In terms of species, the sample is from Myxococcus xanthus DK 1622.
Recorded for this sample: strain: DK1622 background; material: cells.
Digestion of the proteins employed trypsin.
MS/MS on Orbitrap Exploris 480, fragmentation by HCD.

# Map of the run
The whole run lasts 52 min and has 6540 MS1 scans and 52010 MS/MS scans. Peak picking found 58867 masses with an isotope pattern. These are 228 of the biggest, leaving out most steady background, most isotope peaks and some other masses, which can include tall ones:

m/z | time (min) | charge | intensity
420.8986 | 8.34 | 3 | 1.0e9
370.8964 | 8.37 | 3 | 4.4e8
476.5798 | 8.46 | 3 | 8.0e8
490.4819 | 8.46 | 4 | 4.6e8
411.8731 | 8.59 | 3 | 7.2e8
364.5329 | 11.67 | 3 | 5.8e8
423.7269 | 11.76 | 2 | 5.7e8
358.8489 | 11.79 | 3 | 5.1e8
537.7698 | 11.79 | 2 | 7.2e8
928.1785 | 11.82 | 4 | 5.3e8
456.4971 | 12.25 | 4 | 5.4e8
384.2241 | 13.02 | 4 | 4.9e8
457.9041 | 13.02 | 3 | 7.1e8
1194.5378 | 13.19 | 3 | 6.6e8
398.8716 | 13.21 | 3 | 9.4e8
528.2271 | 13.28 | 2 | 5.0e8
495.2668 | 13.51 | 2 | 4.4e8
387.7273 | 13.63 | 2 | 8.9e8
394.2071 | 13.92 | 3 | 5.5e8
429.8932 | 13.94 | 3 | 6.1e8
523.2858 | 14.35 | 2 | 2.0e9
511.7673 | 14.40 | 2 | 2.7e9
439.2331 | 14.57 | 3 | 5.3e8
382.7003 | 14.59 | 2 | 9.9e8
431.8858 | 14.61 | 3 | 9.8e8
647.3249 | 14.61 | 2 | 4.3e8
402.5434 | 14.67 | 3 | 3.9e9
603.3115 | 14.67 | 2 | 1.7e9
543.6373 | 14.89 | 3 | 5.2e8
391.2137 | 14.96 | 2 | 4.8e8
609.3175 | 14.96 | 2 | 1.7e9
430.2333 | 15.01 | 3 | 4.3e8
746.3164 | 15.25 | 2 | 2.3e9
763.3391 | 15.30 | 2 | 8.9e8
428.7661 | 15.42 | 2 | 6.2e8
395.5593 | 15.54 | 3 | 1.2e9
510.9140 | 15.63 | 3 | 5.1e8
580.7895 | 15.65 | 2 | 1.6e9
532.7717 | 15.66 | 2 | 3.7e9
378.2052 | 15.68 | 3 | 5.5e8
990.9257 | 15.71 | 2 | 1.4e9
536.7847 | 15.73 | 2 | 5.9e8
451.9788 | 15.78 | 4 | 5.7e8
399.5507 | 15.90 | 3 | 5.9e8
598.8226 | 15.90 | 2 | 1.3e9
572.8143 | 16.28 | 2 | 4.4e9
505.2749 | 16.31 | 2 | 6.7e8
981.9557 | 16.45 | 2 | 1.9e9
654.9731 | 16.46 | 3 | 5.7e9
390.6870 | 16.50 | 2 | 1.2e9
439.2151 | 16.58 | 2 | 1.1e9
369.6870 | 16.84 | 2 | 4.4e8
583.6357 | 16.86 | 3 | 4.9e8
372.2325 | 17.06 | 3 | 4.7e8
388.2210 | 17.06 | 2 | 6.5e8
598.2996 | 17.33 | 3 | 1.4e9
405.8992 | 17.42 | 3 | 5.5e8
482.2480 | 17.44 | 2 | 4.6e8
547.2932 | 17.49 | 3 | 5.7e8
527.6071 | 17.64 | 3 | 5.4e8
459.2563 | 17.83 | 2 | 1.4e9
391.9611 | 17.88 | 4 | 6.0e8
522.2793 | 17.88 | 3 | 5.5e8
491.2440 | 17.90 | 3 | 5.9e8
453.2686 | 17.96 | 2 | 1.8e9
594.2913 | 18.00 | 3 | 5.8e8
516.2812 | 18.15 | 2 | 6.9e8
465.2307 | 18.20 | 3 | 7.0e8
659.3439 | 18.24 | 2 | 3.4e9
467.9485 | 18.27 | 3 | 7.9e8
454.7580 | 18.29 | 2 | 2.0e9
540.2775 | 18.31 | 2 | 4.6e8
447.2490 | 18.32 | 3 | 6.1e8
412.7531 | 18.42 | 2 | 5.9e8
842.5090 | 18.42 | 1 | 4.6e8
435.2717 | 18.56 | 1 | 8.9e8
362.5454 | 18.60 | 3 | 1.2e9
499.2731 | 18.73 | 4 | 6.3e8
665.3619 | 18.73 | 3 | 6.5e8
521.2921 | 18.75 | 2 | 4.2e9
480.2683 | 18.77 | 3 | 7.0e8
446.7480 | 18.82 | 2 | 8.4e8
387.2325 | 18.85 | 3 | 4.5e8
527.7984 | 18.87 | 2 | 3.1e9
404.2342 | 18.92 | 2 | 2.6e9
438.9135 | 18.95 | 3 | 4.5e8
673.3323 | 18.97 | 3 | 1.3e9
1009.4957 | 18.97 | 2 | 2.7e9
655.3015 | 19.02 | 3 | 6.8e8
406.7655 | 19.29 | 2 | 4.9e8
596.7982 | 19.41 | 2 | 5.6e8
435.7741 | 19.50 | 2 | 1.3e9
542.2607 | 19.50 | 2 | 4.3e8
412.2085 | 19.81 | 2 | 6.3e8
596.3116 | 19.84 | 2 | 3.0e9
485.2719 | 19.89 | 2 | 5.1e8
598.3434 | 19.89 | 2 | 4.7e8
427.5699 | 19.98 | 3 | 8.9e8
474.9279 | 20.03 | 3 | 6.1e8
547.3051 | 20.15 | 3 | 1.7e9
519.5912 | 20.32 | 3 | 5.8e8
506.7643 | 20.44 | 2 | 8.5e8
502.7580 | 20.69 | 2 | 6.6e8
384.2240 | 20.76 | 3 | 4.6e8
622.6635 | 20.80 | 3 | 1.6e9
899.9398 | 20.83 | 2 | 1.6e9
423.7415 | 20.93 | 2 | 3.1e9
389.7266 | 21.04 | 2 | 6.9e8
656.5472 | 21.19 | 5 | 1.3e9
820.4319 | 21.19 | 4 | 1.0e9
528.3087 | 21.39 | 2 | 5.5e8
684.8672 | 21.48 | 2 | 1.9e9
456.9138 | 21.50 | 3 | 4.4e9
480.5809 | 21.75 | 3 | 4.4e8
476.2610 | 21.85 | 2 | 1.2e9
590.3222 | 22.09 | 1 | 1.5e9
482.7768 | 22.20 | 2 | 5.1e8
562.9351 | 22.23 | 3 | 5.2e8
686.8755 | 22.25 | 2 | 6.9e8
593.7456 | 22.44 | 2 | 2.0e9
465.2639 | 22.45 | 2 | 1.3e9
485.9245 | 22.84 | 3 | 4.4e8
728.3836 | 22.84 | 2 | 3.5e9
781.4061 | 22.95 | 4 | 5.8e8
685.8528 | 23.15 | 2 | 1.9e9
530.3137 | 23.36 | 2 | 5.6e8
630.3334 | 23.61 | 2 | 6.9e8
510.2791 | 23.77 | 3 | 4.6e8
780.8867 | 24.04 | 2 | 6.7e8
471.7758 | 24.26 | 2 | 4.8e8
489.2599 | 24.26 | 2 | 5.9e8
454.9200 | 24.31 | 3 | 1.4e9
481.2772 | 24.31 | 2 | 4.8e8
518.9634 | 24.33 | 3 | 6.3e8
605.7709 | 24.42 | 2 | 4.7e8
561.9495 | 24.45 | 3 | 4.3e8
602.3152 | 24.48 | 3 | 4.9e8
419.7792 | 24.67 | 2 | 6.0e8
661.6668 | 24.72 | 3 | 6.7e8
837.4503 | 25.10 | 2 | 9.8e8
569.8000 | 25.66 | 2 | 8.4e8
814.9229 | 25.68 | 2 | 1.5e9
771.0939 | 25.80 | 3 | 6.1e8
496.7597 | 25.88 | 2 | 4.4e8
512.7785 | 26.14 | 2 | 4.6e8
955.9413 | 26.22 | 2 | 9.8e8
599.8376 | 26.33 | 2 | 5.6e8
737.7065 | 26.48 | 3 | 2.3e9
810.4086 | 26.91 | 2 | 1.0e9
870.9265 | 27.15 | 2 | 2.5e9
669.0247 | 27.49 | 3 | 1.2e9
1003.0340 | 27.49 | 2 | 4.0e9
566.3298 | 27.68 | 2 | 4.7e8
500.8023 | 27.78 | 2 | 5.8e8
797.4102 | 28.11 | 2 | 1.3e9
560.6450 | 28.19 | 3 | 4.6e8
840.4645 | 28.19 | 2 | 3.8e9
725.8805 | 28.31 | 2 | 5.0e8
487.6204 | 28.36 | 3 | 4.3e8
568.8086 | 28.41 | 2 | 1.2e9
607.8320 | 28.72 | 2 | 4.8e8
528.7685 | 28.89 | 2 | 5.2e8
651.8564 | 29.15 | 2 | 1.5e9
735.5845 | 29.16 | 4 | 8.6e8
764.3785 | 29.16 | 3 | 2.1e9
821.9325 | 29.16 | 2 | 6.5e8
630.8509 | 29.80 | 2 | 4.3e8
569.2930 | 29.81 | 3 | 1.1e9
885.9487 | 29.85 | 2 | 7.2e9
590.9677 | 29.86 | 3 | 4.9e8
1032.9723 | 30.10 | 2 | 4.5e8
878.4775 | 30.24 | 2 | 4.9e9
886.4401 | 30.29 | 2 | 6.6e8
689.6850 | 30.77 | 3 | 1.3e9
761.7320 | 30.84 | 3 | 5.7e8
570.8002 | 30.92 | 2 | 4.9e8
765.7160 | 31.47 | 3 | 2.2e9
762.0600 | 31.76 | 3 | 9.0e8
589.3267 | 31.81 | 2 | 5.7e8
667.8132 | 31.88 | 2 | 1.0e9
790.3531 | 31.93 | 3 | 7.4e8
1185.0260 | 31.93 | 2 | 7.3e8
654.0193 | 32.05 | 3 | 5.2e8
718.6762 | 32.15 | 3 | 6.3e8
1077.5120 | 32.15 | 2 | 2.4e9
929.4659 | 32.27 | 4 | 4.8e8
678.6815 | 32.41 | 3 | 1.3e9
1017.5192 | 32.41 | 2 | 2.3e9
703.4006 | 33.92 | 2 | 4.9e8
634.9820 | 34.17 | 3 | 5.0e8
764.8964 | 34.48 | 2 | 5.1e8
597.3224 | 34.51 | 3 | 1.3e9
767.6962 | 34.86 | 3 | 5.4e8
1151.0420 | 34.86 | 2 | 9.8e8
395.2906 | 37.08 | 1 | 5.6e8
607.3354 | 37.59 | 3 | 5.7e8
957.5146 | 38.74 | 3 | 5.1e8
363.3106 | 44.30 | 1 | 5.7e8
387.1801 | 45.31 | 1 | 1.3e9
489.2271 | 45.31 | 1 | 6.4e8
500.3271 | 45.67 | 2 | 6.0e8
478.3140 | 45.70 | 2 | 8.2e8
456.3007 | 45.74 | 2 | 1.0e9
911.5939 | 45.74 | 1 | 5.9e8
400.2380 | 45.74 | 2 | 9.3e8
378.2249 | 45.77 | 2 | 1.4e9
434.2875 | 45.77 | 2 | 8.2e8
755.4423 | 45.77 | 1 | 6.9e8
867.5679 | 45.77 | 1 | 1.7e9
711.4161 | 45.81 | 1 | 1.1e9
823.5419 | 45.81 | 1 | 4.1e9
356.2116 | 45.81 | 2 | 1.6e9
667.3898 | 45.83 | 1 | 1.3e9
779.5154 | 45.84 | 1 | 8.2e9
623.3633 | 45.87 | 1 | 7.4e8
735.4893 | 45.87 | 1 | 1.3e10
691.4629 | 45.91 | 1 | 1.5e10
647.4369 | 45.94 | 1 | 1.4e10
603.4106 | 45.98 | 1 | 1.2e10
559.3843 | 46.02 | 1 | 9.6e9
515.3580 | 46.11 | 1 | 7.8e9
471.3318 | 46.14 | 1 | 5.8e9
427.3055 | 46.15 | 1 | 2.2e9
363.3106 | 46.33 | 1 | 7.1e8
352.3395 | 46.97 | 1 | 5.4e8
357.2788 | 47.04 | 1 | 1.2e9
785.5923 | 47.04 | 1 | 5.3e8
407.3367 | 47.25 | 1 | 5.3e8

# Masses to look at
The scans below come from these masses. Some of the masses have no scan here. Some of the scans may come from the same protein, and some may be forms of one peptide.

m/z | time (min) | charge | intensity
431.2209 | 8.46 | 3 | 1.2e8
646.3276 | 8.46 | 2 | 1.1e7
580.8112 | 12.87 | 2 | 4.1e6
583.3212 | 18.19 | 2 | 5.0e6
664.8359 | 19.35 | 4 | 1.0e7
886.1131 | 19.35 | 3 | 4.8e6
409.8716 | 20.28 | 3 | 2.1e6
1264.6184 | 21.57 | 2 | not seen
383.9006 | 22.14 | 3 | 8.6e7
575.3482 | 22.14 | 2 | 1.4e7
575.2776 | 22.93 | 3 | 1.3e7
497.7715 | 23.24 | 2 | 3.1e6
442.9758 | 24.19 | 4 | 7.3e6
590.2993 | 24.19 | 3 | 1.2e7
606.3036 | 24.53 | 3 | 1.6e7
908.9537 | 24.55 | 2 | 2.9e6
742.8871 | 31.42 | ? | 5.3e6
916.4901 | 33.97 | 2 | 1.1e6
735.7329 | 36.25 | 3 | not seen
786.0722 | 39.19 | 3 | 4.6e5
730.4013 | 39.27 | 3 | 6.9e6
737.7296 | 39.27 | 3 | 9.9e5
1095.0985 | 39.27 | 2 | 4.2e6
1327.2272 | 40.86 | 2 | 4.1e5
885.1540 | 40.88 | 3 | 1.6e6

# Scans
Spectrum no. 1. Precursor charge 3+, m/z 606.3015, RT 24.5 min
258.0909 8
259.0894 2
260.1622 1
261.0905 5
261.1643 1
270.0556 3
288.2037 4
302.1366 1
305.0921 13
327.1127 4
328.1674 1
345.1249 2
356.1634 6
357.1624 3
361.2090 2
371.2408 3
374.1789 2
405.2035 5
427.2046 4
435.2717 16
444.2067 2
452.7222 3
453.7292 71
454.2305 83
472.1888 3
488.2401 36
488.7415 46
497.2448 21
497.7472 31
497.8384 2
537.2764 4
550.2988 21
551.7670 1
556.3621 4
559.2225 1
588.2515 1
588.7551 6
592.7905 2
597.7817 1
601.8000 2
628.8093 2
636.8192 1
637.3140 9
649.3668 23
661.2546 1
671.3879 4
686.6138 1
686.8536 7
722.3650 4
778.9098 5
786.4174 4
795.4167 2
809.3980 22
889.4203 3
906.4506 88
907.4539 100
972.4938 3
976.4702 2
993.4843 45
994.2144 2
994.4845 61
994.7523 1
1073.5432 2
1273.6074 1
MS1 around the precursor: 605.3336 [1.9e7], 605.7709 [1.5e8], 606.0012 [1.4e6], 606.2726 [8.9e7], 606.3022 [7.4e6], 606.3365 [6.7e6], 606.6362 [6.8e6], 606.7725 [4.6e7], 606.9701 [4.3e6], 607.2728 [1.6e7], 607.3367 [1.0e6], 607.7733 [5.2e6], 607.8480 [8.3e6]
Marked peaks: b2 (261.09), b3-H2O (356.16), y3 (371.24), b3 (374.18), b4-H2O (427.20), y9 2+ (537.28), y5 (556.36), y10-H2O 2+ (592.79), y10 2+ (601.80), y11-NH3 2+ (628.81), y11 2+ (637.31), y6 (671.39), y12 2+ (686.85), y13 2+ (722.37), y14 2+ (778.91), y7 (786.42), y8 (972.49), y9 (1073.54), y11 (1273.61)
Putative peptide: EMLAVAETWDN[Deamidated]GKPVR
How sure: fairly high, 90%

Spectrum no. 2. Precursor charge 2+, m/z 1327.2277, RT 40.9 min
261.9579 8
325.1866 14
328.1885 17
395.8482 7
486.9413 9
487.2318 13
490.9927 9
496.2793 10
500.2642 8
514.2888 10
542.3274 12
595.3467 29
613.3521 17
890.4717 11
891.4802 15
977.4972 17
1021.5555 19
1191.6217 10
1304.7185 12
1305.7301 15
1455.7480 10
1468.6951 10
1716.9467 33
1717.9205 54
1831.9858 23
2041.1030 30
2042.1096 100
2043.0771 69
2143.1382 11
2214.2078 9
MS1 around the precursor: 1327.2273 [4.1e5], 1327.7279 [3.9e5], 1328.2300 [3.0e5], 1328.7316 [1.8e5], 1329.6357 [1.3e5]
Marked peaks: int PIN (325.19), b3 (328.19), y5 (542.33), b6-H2O (595.35), b6 (613.35), y8 (890.47), y9 (977.50), y11 (1191.62), y12 (1304.72), y12 13C (1305.73), y16 (1716.95), y19 (2041.10)
Putative peptide: VEVLATPINPSDILTLSGQYGQLPK
How sure: fairly high, 90%

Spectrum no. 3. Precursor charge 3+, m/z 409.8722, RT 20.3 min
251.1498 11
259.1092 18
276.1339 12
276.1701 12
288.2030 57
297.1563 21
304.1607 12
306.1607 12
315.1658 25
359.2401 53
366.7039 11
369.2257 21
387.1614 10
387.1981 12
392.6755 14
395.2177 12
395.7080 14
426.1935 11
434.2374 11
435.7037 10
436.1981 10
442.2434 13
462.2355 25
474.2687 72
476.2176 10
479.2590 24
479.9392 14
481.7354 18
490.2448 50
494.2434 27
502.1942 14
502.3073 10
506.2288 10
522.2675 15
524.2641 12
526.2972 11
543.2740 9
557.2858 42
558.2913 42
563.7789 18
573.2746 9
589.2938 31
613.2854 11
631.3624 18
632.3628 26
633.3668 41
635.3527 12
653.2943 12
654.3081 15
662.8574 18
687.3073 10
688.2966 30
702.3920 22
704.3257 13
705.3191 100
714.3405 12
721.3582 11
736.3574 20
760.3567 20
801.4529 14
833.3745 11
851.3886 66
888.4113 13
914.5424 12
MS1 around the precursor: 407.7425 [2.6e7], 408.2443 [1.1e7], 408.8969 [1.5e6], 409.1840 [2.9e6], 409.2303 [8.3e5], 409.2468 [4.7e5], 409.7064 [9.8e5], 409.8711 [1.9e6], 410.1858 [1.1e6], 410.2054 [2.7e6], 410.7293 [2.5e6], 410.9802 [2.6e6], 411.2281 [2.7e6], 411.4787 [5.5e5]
Marked peaks: y2 (288.20), y3 (359.24), y7 2+ (426.19), y4 (474.27), y8-NH3 2+ (481.74), y8 2+ (490.24), y9 2+ (563.78), y5 (589.29), y6 (736.36), y7-H2O (833.37), y7 (851.39)
Putative peptide: TFKDFDDAIR
How sure: high, 99%

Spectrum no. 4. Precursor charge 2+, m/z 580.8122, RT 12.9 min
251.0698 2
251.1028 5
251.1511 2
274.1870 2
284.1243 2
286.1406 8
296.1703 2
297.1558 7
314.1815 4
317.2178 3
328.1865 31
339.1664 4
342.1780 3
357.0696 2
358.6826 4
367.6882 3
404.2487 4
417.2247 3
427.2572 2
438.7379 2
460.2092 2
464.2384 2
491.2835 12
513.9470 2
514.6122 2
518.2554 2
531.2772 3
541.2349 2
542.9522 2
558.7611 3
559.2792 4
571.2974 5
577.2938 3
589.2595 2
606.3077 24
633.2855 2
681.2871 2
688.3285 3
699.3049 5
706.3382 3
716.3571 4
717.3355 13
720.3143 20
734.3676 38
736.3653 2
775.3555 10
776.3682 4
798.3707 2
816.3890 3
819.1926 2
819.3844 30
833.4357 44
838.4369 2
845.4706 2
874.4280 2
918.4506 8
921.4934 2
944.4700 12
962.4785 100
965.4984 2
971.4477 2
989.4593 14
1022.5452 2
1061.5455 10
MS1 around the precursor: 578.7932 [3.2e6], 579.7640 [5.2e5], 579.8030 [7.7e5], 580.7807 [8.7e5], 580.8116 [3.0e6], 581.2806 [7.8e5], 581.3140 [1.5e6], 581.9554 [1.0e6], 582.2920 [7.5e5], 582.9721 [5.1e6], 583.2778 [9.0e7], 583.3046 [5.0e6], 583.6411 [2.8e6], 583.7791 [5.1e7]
Marked peaks: y3 (317.22), b3 (328.19), y7-H2O 2+ (358.68), y7 2+ (367.69), y4 (404.25), y8 2+ (417.22), b4 (427.26), y5 (491.28), y10 2+ (531.28), y6 (606.31), y7-H2O (716.36), y7-NH3 (717.34), y7 (734.37), y8 (833.44), y9-H2O (944.47), y9 (962.48), y10 (1061.55)
Putative peptide: VVEVQDSSAVK
How sure: high, 99%
Likely also present: GNAVVSDDEVR/2 at m/z 580.78, with y2 (274.19), b4 (342.18), y4 (518.26), y5 (633.29), y6 (720.31), y7 (819.38), y8 (918.45)

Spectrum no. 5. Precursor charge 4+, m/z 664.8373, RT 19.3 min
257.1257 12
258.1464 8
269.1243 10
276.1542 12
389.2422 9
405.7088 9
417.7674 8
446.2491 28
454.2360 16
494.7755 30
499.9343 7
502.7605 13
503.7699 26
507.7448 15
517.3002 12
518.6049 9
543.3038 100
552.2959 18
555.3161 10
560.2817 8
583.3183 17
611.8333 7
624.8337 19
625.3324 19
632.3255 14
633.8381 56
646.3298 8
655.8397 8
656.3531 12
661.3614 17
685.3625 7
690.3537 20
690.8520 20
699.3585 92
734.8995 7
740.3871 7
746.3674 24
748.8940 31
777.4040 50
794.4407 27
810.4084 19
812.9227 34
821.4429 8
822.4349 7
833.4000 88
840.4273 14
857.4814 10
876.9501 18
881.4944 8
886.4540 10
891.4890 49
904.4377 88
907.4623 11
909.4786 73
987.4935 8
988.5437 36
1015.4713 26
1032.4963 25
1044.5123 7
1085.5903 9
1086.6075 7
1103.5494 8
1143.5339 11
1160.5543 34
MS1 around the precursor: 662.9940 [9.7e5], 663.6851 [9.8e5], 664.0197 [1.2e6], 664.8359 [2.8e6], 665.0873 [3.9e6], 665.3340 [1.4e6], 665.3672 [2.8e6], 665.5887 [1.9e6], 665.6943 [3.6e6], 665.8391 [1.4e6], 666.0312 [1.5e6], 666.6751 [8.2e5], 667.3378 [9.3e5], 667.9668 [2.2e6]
Marked peaks: int GAQ (257.13), y2-H2O (258.15), int PGN (269.12), y2 (276.15), y3 (389.24), b8 2+ (417.77), y9-H2O 2+ (507.74), y4 (517.30), b15 3+ (518.60), b11 2+ (583.32), b12-H2O 2+ (624.83), b12-H2O 2+ 13C (625.33), y5 (632.33), b12 2+ (633.84), b13-H2O 2+ (690.35), b13-NH3 2+ (690.85), b13 2+ (699.36), b14-NH3 2+ (740.39), y6 (746.37), b14 2+ (748.89), b15 2+ (777.40), b16 2+ (812.92), y7 (833.40), b17 2+ (876.95), y8 (904.44), y9-NH3 (1015.47), y9 (1032.50), y11-NH3 (1143.53), y11 (1160.55)
Putative peptide: KVKPGNPLDTDTMVGAQASNDQLEK
How sure: high, 99%
Likely also present: KHASLTGDVPPPPAAPPDVK/3 at m/z 665.36, with y5 (555.32), y8 (794.44), b8 (810.41), y9 (891.49), b9 (909.48), y10 (988.54)

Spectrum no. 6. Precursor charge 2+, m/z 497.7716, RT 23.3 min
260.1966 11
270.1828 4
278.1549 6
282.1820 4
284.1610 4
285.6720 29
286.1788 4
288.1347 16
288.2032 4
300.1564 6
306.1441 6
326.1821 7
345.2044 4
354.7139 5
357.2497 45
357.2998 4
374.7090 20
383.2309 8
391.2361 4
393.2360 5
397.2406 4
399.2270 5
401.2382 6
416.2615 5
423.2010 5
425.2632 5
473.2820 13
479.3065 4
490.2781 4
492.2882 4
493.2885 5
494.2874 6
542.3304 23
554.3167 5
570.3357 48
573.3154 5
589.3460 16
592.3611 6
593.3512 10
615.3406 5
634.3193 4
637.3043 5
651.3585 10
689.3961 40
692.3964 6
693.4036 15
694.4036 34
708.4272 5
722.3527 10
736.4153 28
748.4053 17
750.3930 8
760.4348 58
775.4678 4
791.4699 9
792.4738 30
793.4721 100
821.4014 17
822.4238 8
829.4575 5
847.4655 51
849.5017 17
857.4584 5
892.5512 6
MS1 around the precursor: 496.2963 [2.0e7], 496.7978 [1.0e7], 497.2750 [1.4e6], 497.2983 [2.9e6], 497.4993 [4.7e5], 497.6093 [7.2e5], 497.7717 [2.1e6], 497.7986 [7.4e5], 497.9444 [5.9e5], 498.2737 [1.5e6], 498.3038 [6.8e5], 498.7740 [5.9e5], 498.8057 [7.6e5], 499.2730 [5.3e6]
Marked peaks: y2 (260.20), b3-H2O (288.13), b3 (306.14), y6 2+ (345.20), y3 (357.25), y5 (542.33), y6 (689.40), y7 (760.43), y8-H2O (829.46), y8 (847.47)
Putative peptide: FSAFGQPLK
How sure: high, 99%
Likely also present: TVVTVTIMK/2 at m/z 496.30, with y2 (278.15), y3 (391.24), b4 (401.24), y4 (492.29), y6 (692.40), y7 (791.47)

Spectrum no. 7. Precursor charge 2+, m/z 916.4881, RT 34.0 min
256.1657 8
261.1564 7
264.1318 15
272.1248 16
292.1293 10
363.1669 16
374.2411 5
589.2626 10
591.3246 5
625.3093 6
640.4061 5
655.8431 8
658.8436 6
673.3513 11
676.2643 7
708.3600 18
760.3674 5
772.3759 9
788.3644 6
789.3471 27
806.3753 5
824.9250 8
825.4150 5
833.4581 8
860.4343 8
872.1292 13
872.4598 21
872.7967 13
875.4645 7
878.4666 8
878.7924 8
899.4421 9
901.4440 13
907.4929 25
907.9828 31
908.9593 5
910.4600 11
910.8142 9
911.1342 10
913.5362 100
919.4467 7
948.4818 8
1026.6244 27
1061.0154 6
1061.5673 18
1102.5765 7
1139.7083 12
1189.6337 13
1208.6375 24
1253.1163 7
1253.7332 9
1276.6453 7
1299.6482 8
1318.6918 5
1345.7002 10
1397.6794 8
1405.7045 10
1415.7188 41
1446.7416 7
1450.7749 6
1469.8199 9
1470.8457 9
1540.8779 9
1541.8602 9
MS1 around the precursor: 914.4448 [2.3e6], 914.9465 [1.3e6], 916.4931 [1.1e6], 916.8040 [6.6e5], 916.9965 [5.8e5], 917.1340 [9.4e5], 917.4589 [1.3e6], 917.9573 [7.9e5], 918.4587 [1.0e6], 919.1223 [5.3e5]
Marked peaks: y3 (261.16), a2 (264.13), b2 (292.13), b3 (363.17), y4 (374.24), b6-NH3 (676.26), b7-H2O (788.36), b7-NH3 (789.35), b7 (806.38), b8-H2O (901.44), parent-H2O 2+ (907.49), parent-NH3 2+ (907.98), y9 (913.54), b8 (919.45), y10 (1026.62), y11 (1139.71), y12 (1253.73), y14 (1469.82), y15 (1540.88)
Putative peptide: QYASENLIPVTLELGGK
How sure: fairly high, 90%

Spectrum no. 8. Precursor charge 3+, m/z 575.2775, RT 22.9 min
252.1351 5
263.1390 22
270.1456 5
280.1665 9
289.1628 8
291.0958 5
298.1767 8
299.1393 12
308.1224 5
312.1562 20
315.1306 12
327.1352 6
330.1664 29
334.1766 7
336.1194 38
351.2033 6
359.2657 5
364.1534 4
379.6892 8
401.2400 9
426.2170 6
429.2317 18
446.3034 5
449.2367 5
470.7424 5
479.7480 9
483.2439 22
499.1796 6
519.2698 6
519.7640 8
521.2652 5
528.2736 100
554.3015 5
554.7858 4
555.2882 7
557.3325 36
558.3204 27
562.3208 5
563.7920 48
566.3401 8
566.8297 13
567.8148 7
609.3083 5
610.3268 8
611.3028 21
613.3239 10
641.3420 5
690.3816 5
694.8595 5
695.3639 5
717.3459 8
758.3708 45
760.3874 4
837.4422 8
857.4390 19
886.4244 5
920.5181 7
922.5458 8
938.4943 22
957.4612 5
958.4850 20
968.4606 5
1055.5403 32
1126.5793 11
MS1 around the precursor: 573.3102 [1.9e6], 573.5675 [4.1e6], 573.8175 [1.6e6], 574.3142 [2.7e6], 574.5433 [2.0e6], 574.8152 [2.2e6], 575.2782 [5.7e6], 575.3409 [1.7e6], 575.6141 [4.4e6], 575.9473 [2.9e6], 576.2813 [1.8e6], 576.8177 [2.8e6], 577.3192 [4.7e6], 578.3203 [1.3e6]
Marked peaks: int APT-H2O (252.14), int YV (263.14), int APT (270.15), int PTV-H2O (280.17), y2 (289.16), int PTV (298.18), int YY-CO (299.14), a3 (308.12), int YY (327.14), int YVA (334.18), b3 (336.12), y6 2+ (379.69), y3 (426.22), y8-H2O 2+ (470.74), y8 2+ (479.75), y4 (483.24), b4 (499.18), y9-H2O 2+ (519.27), y9-NH3 2+ (519.76), y9 2+ (528.27), y10-H2O 2+ (554.79), y10 2+ (563.79), y5 (611.30), y11 2+ (613.32), y12 2+ (694.86), y12 2+ 13C (695.36), y6 (758.37), y7 (857.44), y8 (958.49), y9 (1055.54), y10 (1126.58)
Putative peptide: DGYYVAPTVFQGHNR
How sure: high, 99%

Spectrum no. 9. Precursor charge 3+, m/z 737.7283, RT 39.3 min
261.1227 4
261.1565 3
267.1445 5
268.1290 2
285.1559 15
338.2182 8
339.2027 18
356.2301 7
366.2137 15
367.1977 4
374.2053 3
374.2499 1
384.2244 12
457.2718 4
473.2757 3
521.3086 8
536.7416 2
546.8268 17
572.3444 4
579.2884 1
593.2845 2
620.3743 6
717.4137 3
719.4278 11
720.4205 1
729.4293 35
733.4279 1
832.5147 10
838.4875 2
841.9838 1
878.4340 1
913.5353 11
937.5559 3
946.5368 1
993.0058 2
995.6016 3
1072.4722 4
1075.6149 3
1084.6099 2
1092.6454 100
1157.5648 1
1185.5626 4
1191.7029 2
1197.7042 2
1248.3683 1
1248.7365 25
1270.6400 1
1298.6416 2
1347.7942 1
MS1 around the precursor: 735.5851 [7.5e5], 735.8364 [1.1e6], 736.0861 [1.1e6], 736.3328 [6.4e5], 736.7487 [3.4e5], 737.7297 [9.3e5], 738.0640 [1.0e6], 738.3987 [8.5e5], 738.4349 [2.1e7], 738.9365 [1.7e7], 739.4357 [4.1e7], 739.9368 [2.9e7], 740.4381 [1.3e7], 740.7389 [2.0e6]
Marked peaks: y3 (261.16), y4-H2O (356.23), y9 2+ (457.27), y7 (717.41), y9 (913.54), y18 2+ (993.01), b9 (1072.47), a10 (1157.56), b10 (1185.56), a11 (1270.64), b11 (1298.64)
Putative peptide: LIMQYASENLIPVTLELGGK + a sodium ion in place of a proton (+21.982 Da) (site open)
How sure: low, 40%
Competing matches: none of these - low, 60%

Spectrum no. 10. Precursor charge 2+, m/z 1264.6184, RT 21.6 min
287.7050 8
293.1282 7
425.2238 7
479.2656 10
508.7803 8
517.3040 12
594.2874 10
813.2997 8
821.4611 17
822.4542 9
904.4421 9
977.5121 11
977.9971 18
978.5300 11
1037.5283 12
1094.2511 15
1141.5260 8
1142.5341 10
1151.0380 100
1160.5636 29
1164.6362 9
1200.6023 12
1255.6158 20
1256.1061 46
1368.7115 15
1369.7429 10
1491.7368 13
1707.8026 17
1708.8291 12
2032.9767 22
Against scan 5, the neutral mass is about 128.10 Da lighter. Recurring here: scan 5's y4, y8 and y11.
Marked peaks: b5-NH3 (479.27), y4 (517.30), b8 (821.46), y8 (904.44), b10 (1037.53), y11-H2O (1142.53), y22 2+ (1151.04), y11 (1160.56), parent-H2O 2+ (1255.62), parent-NH3 2+ (1256.11), b13 (1368.71), y14 (1491.74), y16 (1707.80), y19 (2032.98)
Putative peptide: VKPGNPLDTDTMVGAQASNDQLEK
How sure: fairly high, 90%

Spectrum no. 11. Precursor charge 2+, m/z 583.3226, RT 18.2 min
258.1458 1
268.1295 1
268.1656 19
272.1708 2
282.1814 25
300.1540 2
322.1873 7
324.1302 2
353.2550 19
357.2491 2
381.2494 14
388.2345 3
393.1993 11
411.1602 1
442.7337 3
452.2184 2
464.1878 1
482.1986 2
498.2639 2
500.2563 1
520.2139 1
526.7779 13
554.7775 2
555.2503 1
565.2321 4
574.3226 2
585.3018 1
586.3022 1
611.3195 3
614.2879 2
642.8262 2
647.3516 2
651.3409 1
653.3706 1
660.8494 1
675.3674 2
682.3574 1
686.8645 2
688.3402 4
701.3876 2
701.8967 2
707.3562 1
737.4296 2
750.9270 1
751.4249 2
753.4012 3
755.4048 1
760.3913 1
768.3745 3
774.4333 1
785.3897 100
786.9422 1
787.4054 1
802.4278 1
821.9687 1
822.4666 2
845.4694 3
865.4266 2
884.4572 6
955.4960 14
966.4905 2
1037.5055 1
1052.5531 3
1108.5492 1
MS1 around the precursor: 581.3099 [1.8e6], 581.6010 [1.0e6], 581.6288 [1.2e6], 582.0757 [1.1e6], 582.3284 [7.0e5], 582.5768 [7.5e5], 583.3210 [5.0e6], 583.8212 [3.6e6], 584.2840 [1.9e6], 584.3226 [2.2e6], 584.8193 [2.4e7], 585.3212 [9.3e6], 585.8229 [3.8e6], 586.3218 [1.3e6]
Marked peaks: int PAV (268.17), b3 (282.18), a4 (353.26), b4 (381.25), y4 (388.23), y8 2+ (393.20), y9 2+ (442.73), y11 2+ (526.78), y6-NH3 (614.29), y7 (688.34), y8 (785.39), y9 (884.46), y10 (955.50), y11 (1052.55)
Putative peptide: LPAVPGNEGVGR
How sure: high, 99%

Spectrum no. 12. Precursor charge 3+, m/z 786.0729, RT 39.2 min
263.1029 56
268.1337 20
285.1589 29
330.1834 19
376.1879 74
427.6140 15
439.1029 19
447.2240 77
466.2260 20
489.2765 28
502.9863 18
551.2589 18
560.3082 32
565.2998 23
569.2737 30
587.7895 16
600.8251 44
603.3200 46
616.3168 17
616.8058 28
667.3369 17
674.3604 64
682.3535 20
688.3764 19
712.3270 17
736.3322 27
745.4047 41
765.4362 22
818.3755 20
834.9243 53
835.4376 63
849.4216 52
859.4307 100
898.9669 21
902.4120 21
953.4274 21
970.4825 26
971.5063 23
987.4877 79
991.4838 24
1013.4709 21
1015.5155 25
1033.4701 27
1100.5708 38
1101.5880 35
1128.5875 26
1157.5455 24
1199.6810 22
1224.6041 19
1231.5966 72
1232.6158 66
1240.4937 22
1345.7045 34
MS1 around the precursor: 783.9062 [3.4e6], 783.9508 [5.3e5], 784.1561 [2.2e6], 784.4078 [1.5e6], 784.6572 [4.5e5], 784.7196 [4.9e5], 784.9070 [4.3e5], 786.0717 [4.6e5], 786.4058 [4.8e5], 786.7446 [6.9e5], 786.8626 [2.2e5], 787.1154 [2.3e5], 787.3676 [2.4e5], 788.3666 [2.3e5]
Marked peaks: b2 (263.10), b3 (376.19), b4 (447.22), y5 (489.28), b5 (560.31), int PGEWV (569.27), y6 (603.32), y7 (674.36), int PGEWVI (682.35), b6 (688.38), y8 (745.40), y16 2+ (834.92), y9 (859.43), y17 2+ (898.97), y10-NH3 (970.48), y10 (987.49), y11 (1100.57), b10 (1157.55)
Putative peptide: DFIALQPGEWVIQNAANSAVGR
How sure: high, 99%

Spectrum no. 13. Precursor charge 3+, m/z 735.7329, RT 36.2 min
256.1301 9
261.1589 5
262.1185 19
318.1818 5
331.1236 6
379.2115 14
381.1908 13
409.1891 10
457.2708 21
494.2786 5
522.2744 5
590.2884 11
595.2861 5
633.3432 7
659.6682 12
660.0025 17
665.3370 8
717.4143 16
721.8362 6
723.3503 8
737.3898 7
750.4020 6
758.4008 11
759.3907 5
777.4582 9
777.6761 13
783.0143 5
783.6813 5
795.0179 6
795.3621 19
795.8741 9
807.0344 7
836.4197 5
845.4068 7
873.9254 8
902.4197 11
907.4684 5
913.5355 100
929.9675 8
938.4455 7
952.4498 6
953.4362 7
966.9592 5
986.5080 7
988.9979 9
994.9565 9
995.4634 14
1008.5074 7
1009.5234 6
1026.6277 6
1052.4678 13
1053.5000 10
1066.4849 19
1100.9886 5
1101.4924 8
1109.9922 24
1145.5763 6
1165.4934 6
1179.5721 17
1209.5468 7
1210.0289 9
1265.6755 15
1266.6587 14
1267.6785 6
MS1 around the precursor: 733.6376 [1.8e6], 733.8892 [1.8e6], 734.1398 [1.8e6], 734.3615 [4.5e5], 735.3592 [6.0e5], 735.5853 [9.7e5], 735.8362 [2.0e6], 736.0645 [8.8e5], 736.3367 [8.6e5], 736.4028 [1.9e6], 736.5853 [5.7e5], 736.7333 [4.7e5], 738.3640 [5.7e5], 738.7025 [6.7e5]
Against scan 7, this peptide measures about 373.22 Da heavier. Shared peaks include scan 7's y3, y9 and y10. Moved by the same mass: that scan's b2 to 665.34 (b5 here), b7 to 1179.57 (b10 here).
Marked peaks: y3 (261.16), int SEN (331.12), y9 2+ (457.27), b5 (665.34), y7 (717.41), y9 (913.54), b8 (952.45), y10 (1026.63), b9 (1066.48), b10 (1179.57)
Putative peptide: LIM[Oxidation]QYASENLIPVTLELGGK
How sure: fairly high, 90%
Likely also present: GFGFIAQDDGGADVFC[Carbamidomethyl]HHTAIQTDGFR/4 at m/z 735.59, with b3 (262.12), y3 (379.21), b4 (409.19), b5 (522.27), y5 (595.29), y8 (907.47), y9 (1008.51), y10 (1145.58)

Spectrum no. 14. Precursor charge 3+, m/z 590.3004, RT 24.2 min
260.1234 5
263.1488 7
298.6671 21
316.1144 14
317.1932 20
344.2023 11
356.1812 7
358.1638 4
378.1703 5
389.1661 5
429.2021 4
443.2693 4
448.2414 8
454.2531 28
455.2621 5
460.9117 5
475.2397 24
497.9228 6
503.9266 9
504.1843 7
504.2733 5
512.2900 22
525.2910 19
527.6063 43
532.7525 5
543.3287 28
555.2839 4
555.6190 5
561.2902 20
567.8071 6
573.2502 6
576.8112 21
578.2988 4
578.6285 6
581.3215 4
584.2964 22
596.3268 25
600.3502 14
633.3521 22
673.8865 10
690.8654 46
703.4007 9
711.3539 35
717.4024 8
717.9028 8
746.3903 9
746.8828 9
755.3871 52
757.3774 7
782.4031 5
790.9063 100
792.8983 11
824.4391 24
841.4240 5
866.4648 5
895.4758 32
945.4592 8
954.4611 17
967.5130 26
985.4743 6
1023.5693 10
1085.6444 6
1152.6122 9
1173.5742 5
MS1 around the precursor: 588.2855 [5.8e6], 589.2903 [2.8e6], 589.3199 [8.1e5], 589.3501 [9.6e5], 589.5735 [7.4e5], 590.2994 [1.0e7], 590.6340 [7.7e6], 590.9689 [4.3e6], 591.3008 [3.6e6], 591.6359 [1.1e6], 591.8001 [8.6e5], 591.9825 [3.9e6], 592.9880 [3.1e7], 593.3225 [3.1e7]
Marked peaks: b3 (260.12), y5 2+ (263.15), y6 2+ (298.67), int AED (316.11), y3 (317.19), y7 2+ (356.18), int EDI (358.16), b4 (389.17), b8-NH3 2+ (429.20), y9 2+ (448.24), y4 (454.25), y14 3+ (503.93), y10 2+ (512.29), y5 (525.29), y15 3+ (527.61), y16 3+ (561.29), y11-H2O 2+ (567.81), y11 2+ (576.81), parent-H2O 3+ (584.30), y6 (596.33), y12 2+ (633.35), y13 2+ (690.87), y7 (711.35), y14 2+ (755.39), y15 2+ (790.91), y8 (824.44), y16 2+ (841.42), y9 (895.48), b9 (945.46), y10 (1023.57), y11 (1152.61), b11 (1173.57)
Putative peptide: STAEDIEKALDAAHAAR
How sure: high, 99%

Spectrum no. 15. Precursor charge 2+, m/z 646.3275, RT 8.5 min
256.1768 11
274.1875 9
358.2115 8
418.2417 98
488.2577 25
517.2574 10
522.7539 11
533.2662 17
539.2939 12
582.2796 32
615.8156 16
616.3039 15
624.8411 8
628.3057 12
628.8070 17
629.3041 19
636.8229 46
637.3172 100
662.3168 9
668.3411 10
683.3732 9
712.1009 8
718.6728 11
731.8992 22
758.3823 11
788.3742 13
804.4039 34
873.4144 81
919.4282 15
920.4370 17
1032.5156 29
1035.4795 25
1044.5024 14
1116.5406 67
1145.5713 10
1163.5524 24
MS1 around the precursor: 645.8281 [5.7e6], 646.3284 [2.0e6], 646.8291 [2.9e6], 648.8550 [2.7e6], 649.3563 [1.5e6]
Marked peaks: y3-H2O (358.21), b4 (488.26), b8 2+ (522.75), y9 2+ (582.28), parent-H2O 2+ (637.32), b6 (788.37), y6 (804.40), y7 (919.43), y7 13C (920.44), y8 (1032.52), b8 (1044.50), y9 (1163.55)
Putative peptide: KMLDHYQQTK
How sure: high, 99%

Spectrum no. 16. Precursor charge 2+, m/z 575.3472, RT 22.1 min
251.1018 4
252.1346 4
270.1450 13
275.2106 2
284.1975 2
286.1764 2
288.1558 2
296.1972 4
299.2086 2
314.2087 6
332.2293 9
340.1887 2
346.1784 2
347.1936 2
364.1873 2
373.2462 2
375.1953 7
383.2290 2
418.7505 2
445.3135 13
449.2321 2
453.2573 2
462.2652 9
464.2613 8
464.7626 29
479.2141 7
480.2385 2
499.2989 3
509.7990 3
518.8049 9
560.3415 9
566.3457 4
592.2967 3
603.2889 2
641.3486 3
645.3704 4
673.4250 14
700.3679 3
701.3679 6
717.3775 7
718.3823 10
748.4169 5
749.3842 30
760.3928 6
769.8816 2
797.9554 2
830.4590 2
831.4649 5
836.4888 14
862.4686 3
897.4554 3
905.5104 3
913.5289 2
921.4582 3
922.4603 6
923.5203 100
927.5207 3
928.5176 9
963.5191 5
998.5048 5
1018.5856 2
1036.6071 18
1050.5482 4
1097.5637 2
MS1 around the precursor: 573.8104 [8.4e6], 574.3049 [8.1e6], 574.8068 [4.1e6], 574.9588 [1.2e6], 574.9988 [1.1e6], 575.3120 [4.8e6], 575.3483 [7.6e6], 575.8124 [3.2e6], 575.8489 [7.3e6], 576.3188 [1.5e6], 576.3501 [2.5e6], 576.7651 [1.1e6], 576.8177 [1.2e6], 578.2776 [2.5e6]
Marked peaks: int SY (251.10), y2 (275.21), b3-H2O (296.20), int IGK (299.21), b3 (314.21), y3 (332.23), int LSY-H2O (346.18), int LSY (364.19), y7 2+ (418.75), y4 (445.31), y8-H2O 2+ (453.26), y8 2+ (462.27), int SYID (479.21), y9-H2O 2+ (509.80), y9 2+ (518.80), y5 (560.34), parent-H2O 2+ (566.35), y6 (673.43), y7 (836.49), y8-H2O (905.51), y8 (923.52), y9-H2O (1018.59), y9 (1036.61)
Putative peptide: ILSYIDIGKK
How sure: high, 99%
Likely also present: GYPIEQLAEK/2 at m/z 574.30, with y3 (347.19), y6 (717.38), y7 (830.46), y8 (927.52)

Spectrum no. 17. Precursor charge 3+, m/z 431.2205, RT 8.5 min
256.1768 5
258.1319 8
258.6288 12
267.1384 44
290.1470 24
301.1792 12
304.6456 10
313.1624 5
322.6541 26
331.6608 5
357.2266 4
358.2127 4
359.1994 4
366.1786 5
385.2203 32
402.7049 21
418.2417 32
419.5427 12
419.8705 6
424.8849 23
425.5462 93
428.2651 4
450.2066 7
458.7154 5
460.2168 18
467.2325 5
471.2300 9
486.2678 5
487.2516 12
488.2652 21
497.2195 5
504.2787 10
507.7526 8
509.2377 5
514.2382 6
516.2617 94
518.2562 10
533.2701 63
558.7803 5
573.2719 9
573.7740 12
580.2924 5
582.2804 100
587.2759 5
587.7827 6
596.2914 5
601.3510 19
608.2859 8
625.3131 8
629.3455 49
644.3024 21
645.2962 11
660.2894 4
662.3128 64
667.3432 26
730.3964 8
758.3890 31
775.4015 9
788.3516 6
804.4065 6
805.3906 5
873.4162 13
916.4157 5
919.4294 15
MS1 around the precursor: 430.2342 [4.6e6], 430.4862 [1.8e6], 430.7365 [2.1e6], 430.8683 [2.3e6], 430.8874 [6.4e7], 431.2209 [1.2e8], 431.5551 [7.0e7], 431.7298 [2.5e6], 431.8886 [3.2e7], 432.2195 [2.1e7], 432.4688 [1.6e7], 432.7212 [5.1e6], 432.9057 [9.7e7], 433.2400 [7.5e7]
Same neutral mass as scan 15, in a different charge state and at about the same time. Recurring here: scan 15's y6, y7 and y9 2+.
Marked peaks: b5-NH3 2+ (304.65), b5 2+ (313.16), y3-H2O (358.21), int LDH (366.18), y6 2+ (402.70), parent-NH3 3+ (425.55), b7-NH3 2+ (450.21), y7 2+ (460.22), b4-NH3 (471.23), y4-H2O (486.27), y4-NH3 (487.25), int MLDH (497.22), y4 (504.28), y8-H2O 2+ (507.75), b8-NH3 2+ (514.24), b9 2+ (573.27), b9 2+ 13C (573.77), y9 2+ (582.28), b5-NH3 (608.29), b5 (625.31), y5 (667.34), y6 (804.41), y7 (919.43)
Putative peptide: KMLDHYQQTK
How sure: high, 99%
Likely also present: VREMIEDKDR/3 at m/z 430.89, with b2 (256.18), y2 (290.15), b3 (385.22), y3 (418.24), b4 (516.26), y4 (533.27), b5 (629.35), y5 (662.31), b6 (758.39), y6 (775.40), b7 (873.42)

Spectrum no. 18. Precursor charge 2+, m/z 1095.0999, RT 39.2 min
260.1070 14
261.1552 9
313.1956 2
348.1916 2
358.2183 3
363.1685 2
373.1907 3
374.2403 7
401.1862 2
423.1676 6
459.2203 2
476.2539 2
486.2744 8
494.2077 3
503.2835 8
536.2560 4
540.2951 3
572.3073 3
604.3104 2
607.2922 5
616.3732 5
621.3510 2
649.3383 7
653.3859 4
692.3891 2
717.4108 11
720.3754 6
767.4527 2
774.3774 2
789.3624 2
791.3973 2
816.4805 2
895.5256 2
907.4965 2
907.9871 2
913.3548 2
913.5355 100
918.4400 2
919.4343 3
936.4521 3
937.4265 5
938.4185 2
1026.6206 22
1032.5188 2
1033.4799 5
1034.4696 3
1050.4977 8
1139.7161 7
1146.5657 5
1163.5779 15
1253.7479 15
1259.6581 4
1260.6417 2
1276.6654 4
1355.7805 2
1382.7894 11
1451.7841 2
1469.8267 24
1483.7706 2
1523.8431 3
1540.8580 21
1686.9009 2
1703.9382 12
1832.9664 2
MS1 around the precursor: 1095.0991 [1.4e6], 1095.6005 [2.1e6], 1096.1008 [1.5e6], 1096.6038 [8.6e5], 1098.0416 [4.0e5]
Relative to scan 13, the neutral mass is about 15.99 Da lighter. The peaks in common include that scan's y3, y7, y9 and y10. Shifted by that mass: scan 13's b5 to 649.34, b8 to 936.45, b9 to 1050.50, b10 to 1163.58.
Marked peaks: int MQ (260.11), y3 (261.16), b3 (358.22), int QYA (363.17), int IMQ (373.19), y4 (374.24), int MQY (423.17), b4 (486.27), int MQYA (494.21), y5 (503.28), int IMQY (536.26), y6 (616.37), b5 (649.34), int PVTLEL (653.39), y7 (717.41), b6 (720.38), y8 (816.48), y9-H2O (895.53), y17-H2O 2+ (907.50), y17-NH3 2+ (907.99), y9 (913.54), b8-H2O (918.44), b8-NH3 (919.43), b8 (936.45), y10 (1026.62), b9 (1050.50), y11 (1139.72), b10 (1163.58), y12 (1253.75), b11 (1276.67), y13 (1382.79), y14 (1469.83), y15-NH3 (1523.84), y15 (1540.86), b15 (1686.90), y16 (1703.94)
Putative peptide: LIMQYASENLIPVTLELGGK
How sure: high, 99%

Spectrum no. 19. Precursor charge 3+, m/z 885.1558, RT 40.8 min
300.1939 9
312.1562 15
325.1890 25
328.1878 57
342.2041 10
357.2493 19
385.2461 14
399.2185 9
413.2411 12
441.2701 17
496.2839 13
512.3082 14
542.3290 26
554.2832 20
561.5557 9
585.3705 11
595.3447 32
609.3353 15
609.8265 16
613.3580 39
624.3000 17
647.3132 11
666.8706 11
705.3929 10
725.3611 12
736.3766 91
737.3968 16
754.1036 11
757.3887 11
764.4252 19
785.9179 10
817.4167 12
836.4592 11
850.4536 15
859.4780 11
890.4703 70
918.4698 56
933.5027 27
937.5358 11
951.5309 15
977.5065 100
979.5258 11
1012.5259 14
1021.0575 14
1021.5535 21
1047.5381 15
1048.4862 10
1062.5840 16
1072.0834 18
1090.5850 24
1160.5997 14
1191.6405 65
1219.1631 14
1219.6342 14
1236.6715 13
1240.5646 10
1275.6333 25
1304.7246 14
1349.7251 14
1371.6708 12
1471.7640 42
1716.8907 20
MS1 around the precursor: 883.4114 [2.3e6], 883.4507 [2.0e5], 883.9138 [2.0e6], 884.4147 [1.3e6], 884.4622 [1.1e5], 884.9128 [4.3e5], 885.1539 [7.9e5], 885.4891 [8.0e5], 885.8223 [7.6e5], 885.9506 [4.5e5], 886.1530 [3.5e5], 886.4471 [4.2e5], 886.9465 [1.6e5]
The same neutral mass as scan 2, at another charge and at about the same time. Shared peaks include that scan's b3, b6, y5, y8, y9, y11 and y12.
Marked peaks: a3 (300.19), int PIN (325.19), b3 (328.19), int EVL (342.20), y3 (357.25), int VLAT (385.25), int EVLA (413.24), b4 (441.27), b5 (512.31), y5 (542.33), b6-H2O (595.34), b6 (613.36), int PINPSD (624.30), y6 (705.39), y16-NH3 2+ (850.45), y8 (890.47), b9 (937.54), y9 (977.51), y19-NH3 2+ (1012.53), y19 2+ (1021.06), y19 2+ 13C (1021.55), y20-H2O 2+ (1062.58), y10 (1090.59), y11 (1191.64), b12-NH3 (1219.63), y12 (1304.72), b13 (1349.73), y16 (1716.89)
Putative peptide: VEVLATPINPSDILTLSGQYGQLPK
How sure: high, 99%

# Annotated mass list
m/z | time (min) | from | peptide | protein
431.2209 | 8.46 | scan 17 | KMLDHYQQTK | Aldehyde dehydrogenase family protein (Q1D2C8)
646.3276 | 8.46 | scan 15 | KMLDHYQQTK | Aldehyde dehydrogenase family protein (Q1D2C8)
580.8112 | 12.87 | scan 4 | VVEVQDSSAVK | enoyl-[acyl-carrier-protein] reductase (Q1DE16)
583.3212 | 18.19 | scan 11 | LPAVPGNEGVGR | enoyl-[acyl-carrier-protein] reductase (Q1DE16)
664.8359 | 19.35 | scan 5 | KVKPGNPLDTDTMVGAQASNDQLEK | Aldehyde dehydrogenase family protein (Q1D2C8)
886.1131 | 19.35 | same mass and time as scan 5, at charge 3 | KVKPGNPLDTDTMVGAQASNDQLEK | Aldehyde dehydrogenase family protein (Q1D2C8)
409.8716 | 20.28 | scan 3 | TFKDFDDAIR | Aldehyde dehydrogenase family protein (Q1D2C8)
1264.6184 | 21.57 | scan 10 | VKPGNPLDTDTMVGAQASNDQLEK | Aldehyde dehydrogenase family protein (Q1D2C8)
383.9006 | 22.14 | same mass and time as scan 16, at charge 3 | ILSYIDIGKK | Aldehyde dehydrogenase family protein (Q1D2C8)
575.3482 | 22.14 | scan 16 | ILSYIDIGKK | Aldehyde dehydrogenase family protein (Q1D2C8)
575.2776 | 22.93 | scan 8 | DGYYVAPTVFQGHNR | Aldehyde dehydrogenase family protein (Q1D2C8)
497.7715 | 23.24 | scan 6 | FSAFGQPLK | enoyl-[acyl-carrier-protein] reductase (Q1DE16)
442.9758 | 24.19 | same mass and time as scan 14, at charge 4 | STAEDIEKALDAAHAAR | Aldehyde dehydrogenase family protein (Q1D2C8)
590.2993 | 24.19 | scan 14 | STAEDIEKALDAAHAAR | Aldehyde dehydrogenase family protein (Q1D2C8)
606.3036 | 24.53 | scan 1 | EMLAVAETWDN[Deamidated]GKPVR | Aldehyde dehydrogenase family protein (Q1D2C8)
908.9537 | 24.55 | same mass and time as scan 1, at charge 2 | EMLAVAETWDN[Deamidated]GKPVR | Aldehyde dehydrogenase family protein (Q1D2C8)
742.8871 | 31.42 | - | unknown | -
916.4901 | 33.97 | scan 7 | QYASENLIPVTLELGGK | Aldehyde dehydrogenase family protein (Q1D2C8)
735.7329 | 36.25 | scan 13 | LIM[Oxidation]QYASENLIPVTLELGGK | Aldehyde dehydrogenase family protein (Q1D2C8)
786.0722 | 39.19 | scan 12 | DFIALQPGEWVIQNAANSAVGR | enoyl-[acyl-carrier-protein] reductase (Q1DE16)
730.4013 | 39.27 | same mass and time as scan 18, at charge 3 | LIMQYASENLIPVTLELGGK | Aldehyde dehydrogenase family protein (Q1D2C8)
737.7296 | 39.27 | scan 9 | LIMQYASENLIPVTLELGGK plus a sodium ion in place of a proton (+21.982 Da), site not determined (only a guess) | Aldehyde dehydrogenase family protein (Q1D2C8), if the peptide is right
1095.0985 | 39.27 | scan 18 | LIMQYASENLIPVTLELGGK | Aldehyde dehydrogenase family protein (Q1D2C8)
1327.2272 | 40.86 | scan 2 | VEVLATPINPSDILTLSGQYGQLPK | enoyl-[acyl-carrier-protein] reductase (Q1DE16)
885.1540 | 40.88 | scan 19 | VEVLATPINPSDILTLSGQYGQLPK | enoyl-[acyl-carrier-protein] reductase (Q1DE16)

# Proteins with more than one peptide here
- Scans 1, 3, 5, 7, 8, 10, 13, 14, 15, 16, 17 and 18: 10 peptides of Aldehyde dehydrogenase family protein (MXAN_5040, Q1D2C8). These scans cover residues 53-69, 96-111, 247-266, 327-361, 381-395, 412-421 and 483-492 of its 506 residues. Scan 9 may belong here too.
- Scans 2, 4, 6, 11, 12 and 19: 5 peptides of enoyl-[acyl-carrier-protein] reductase (MXAN_0845, Q1DE16). These scans cover residues 6-14, 33-80 and 133-154 of its 328 residues.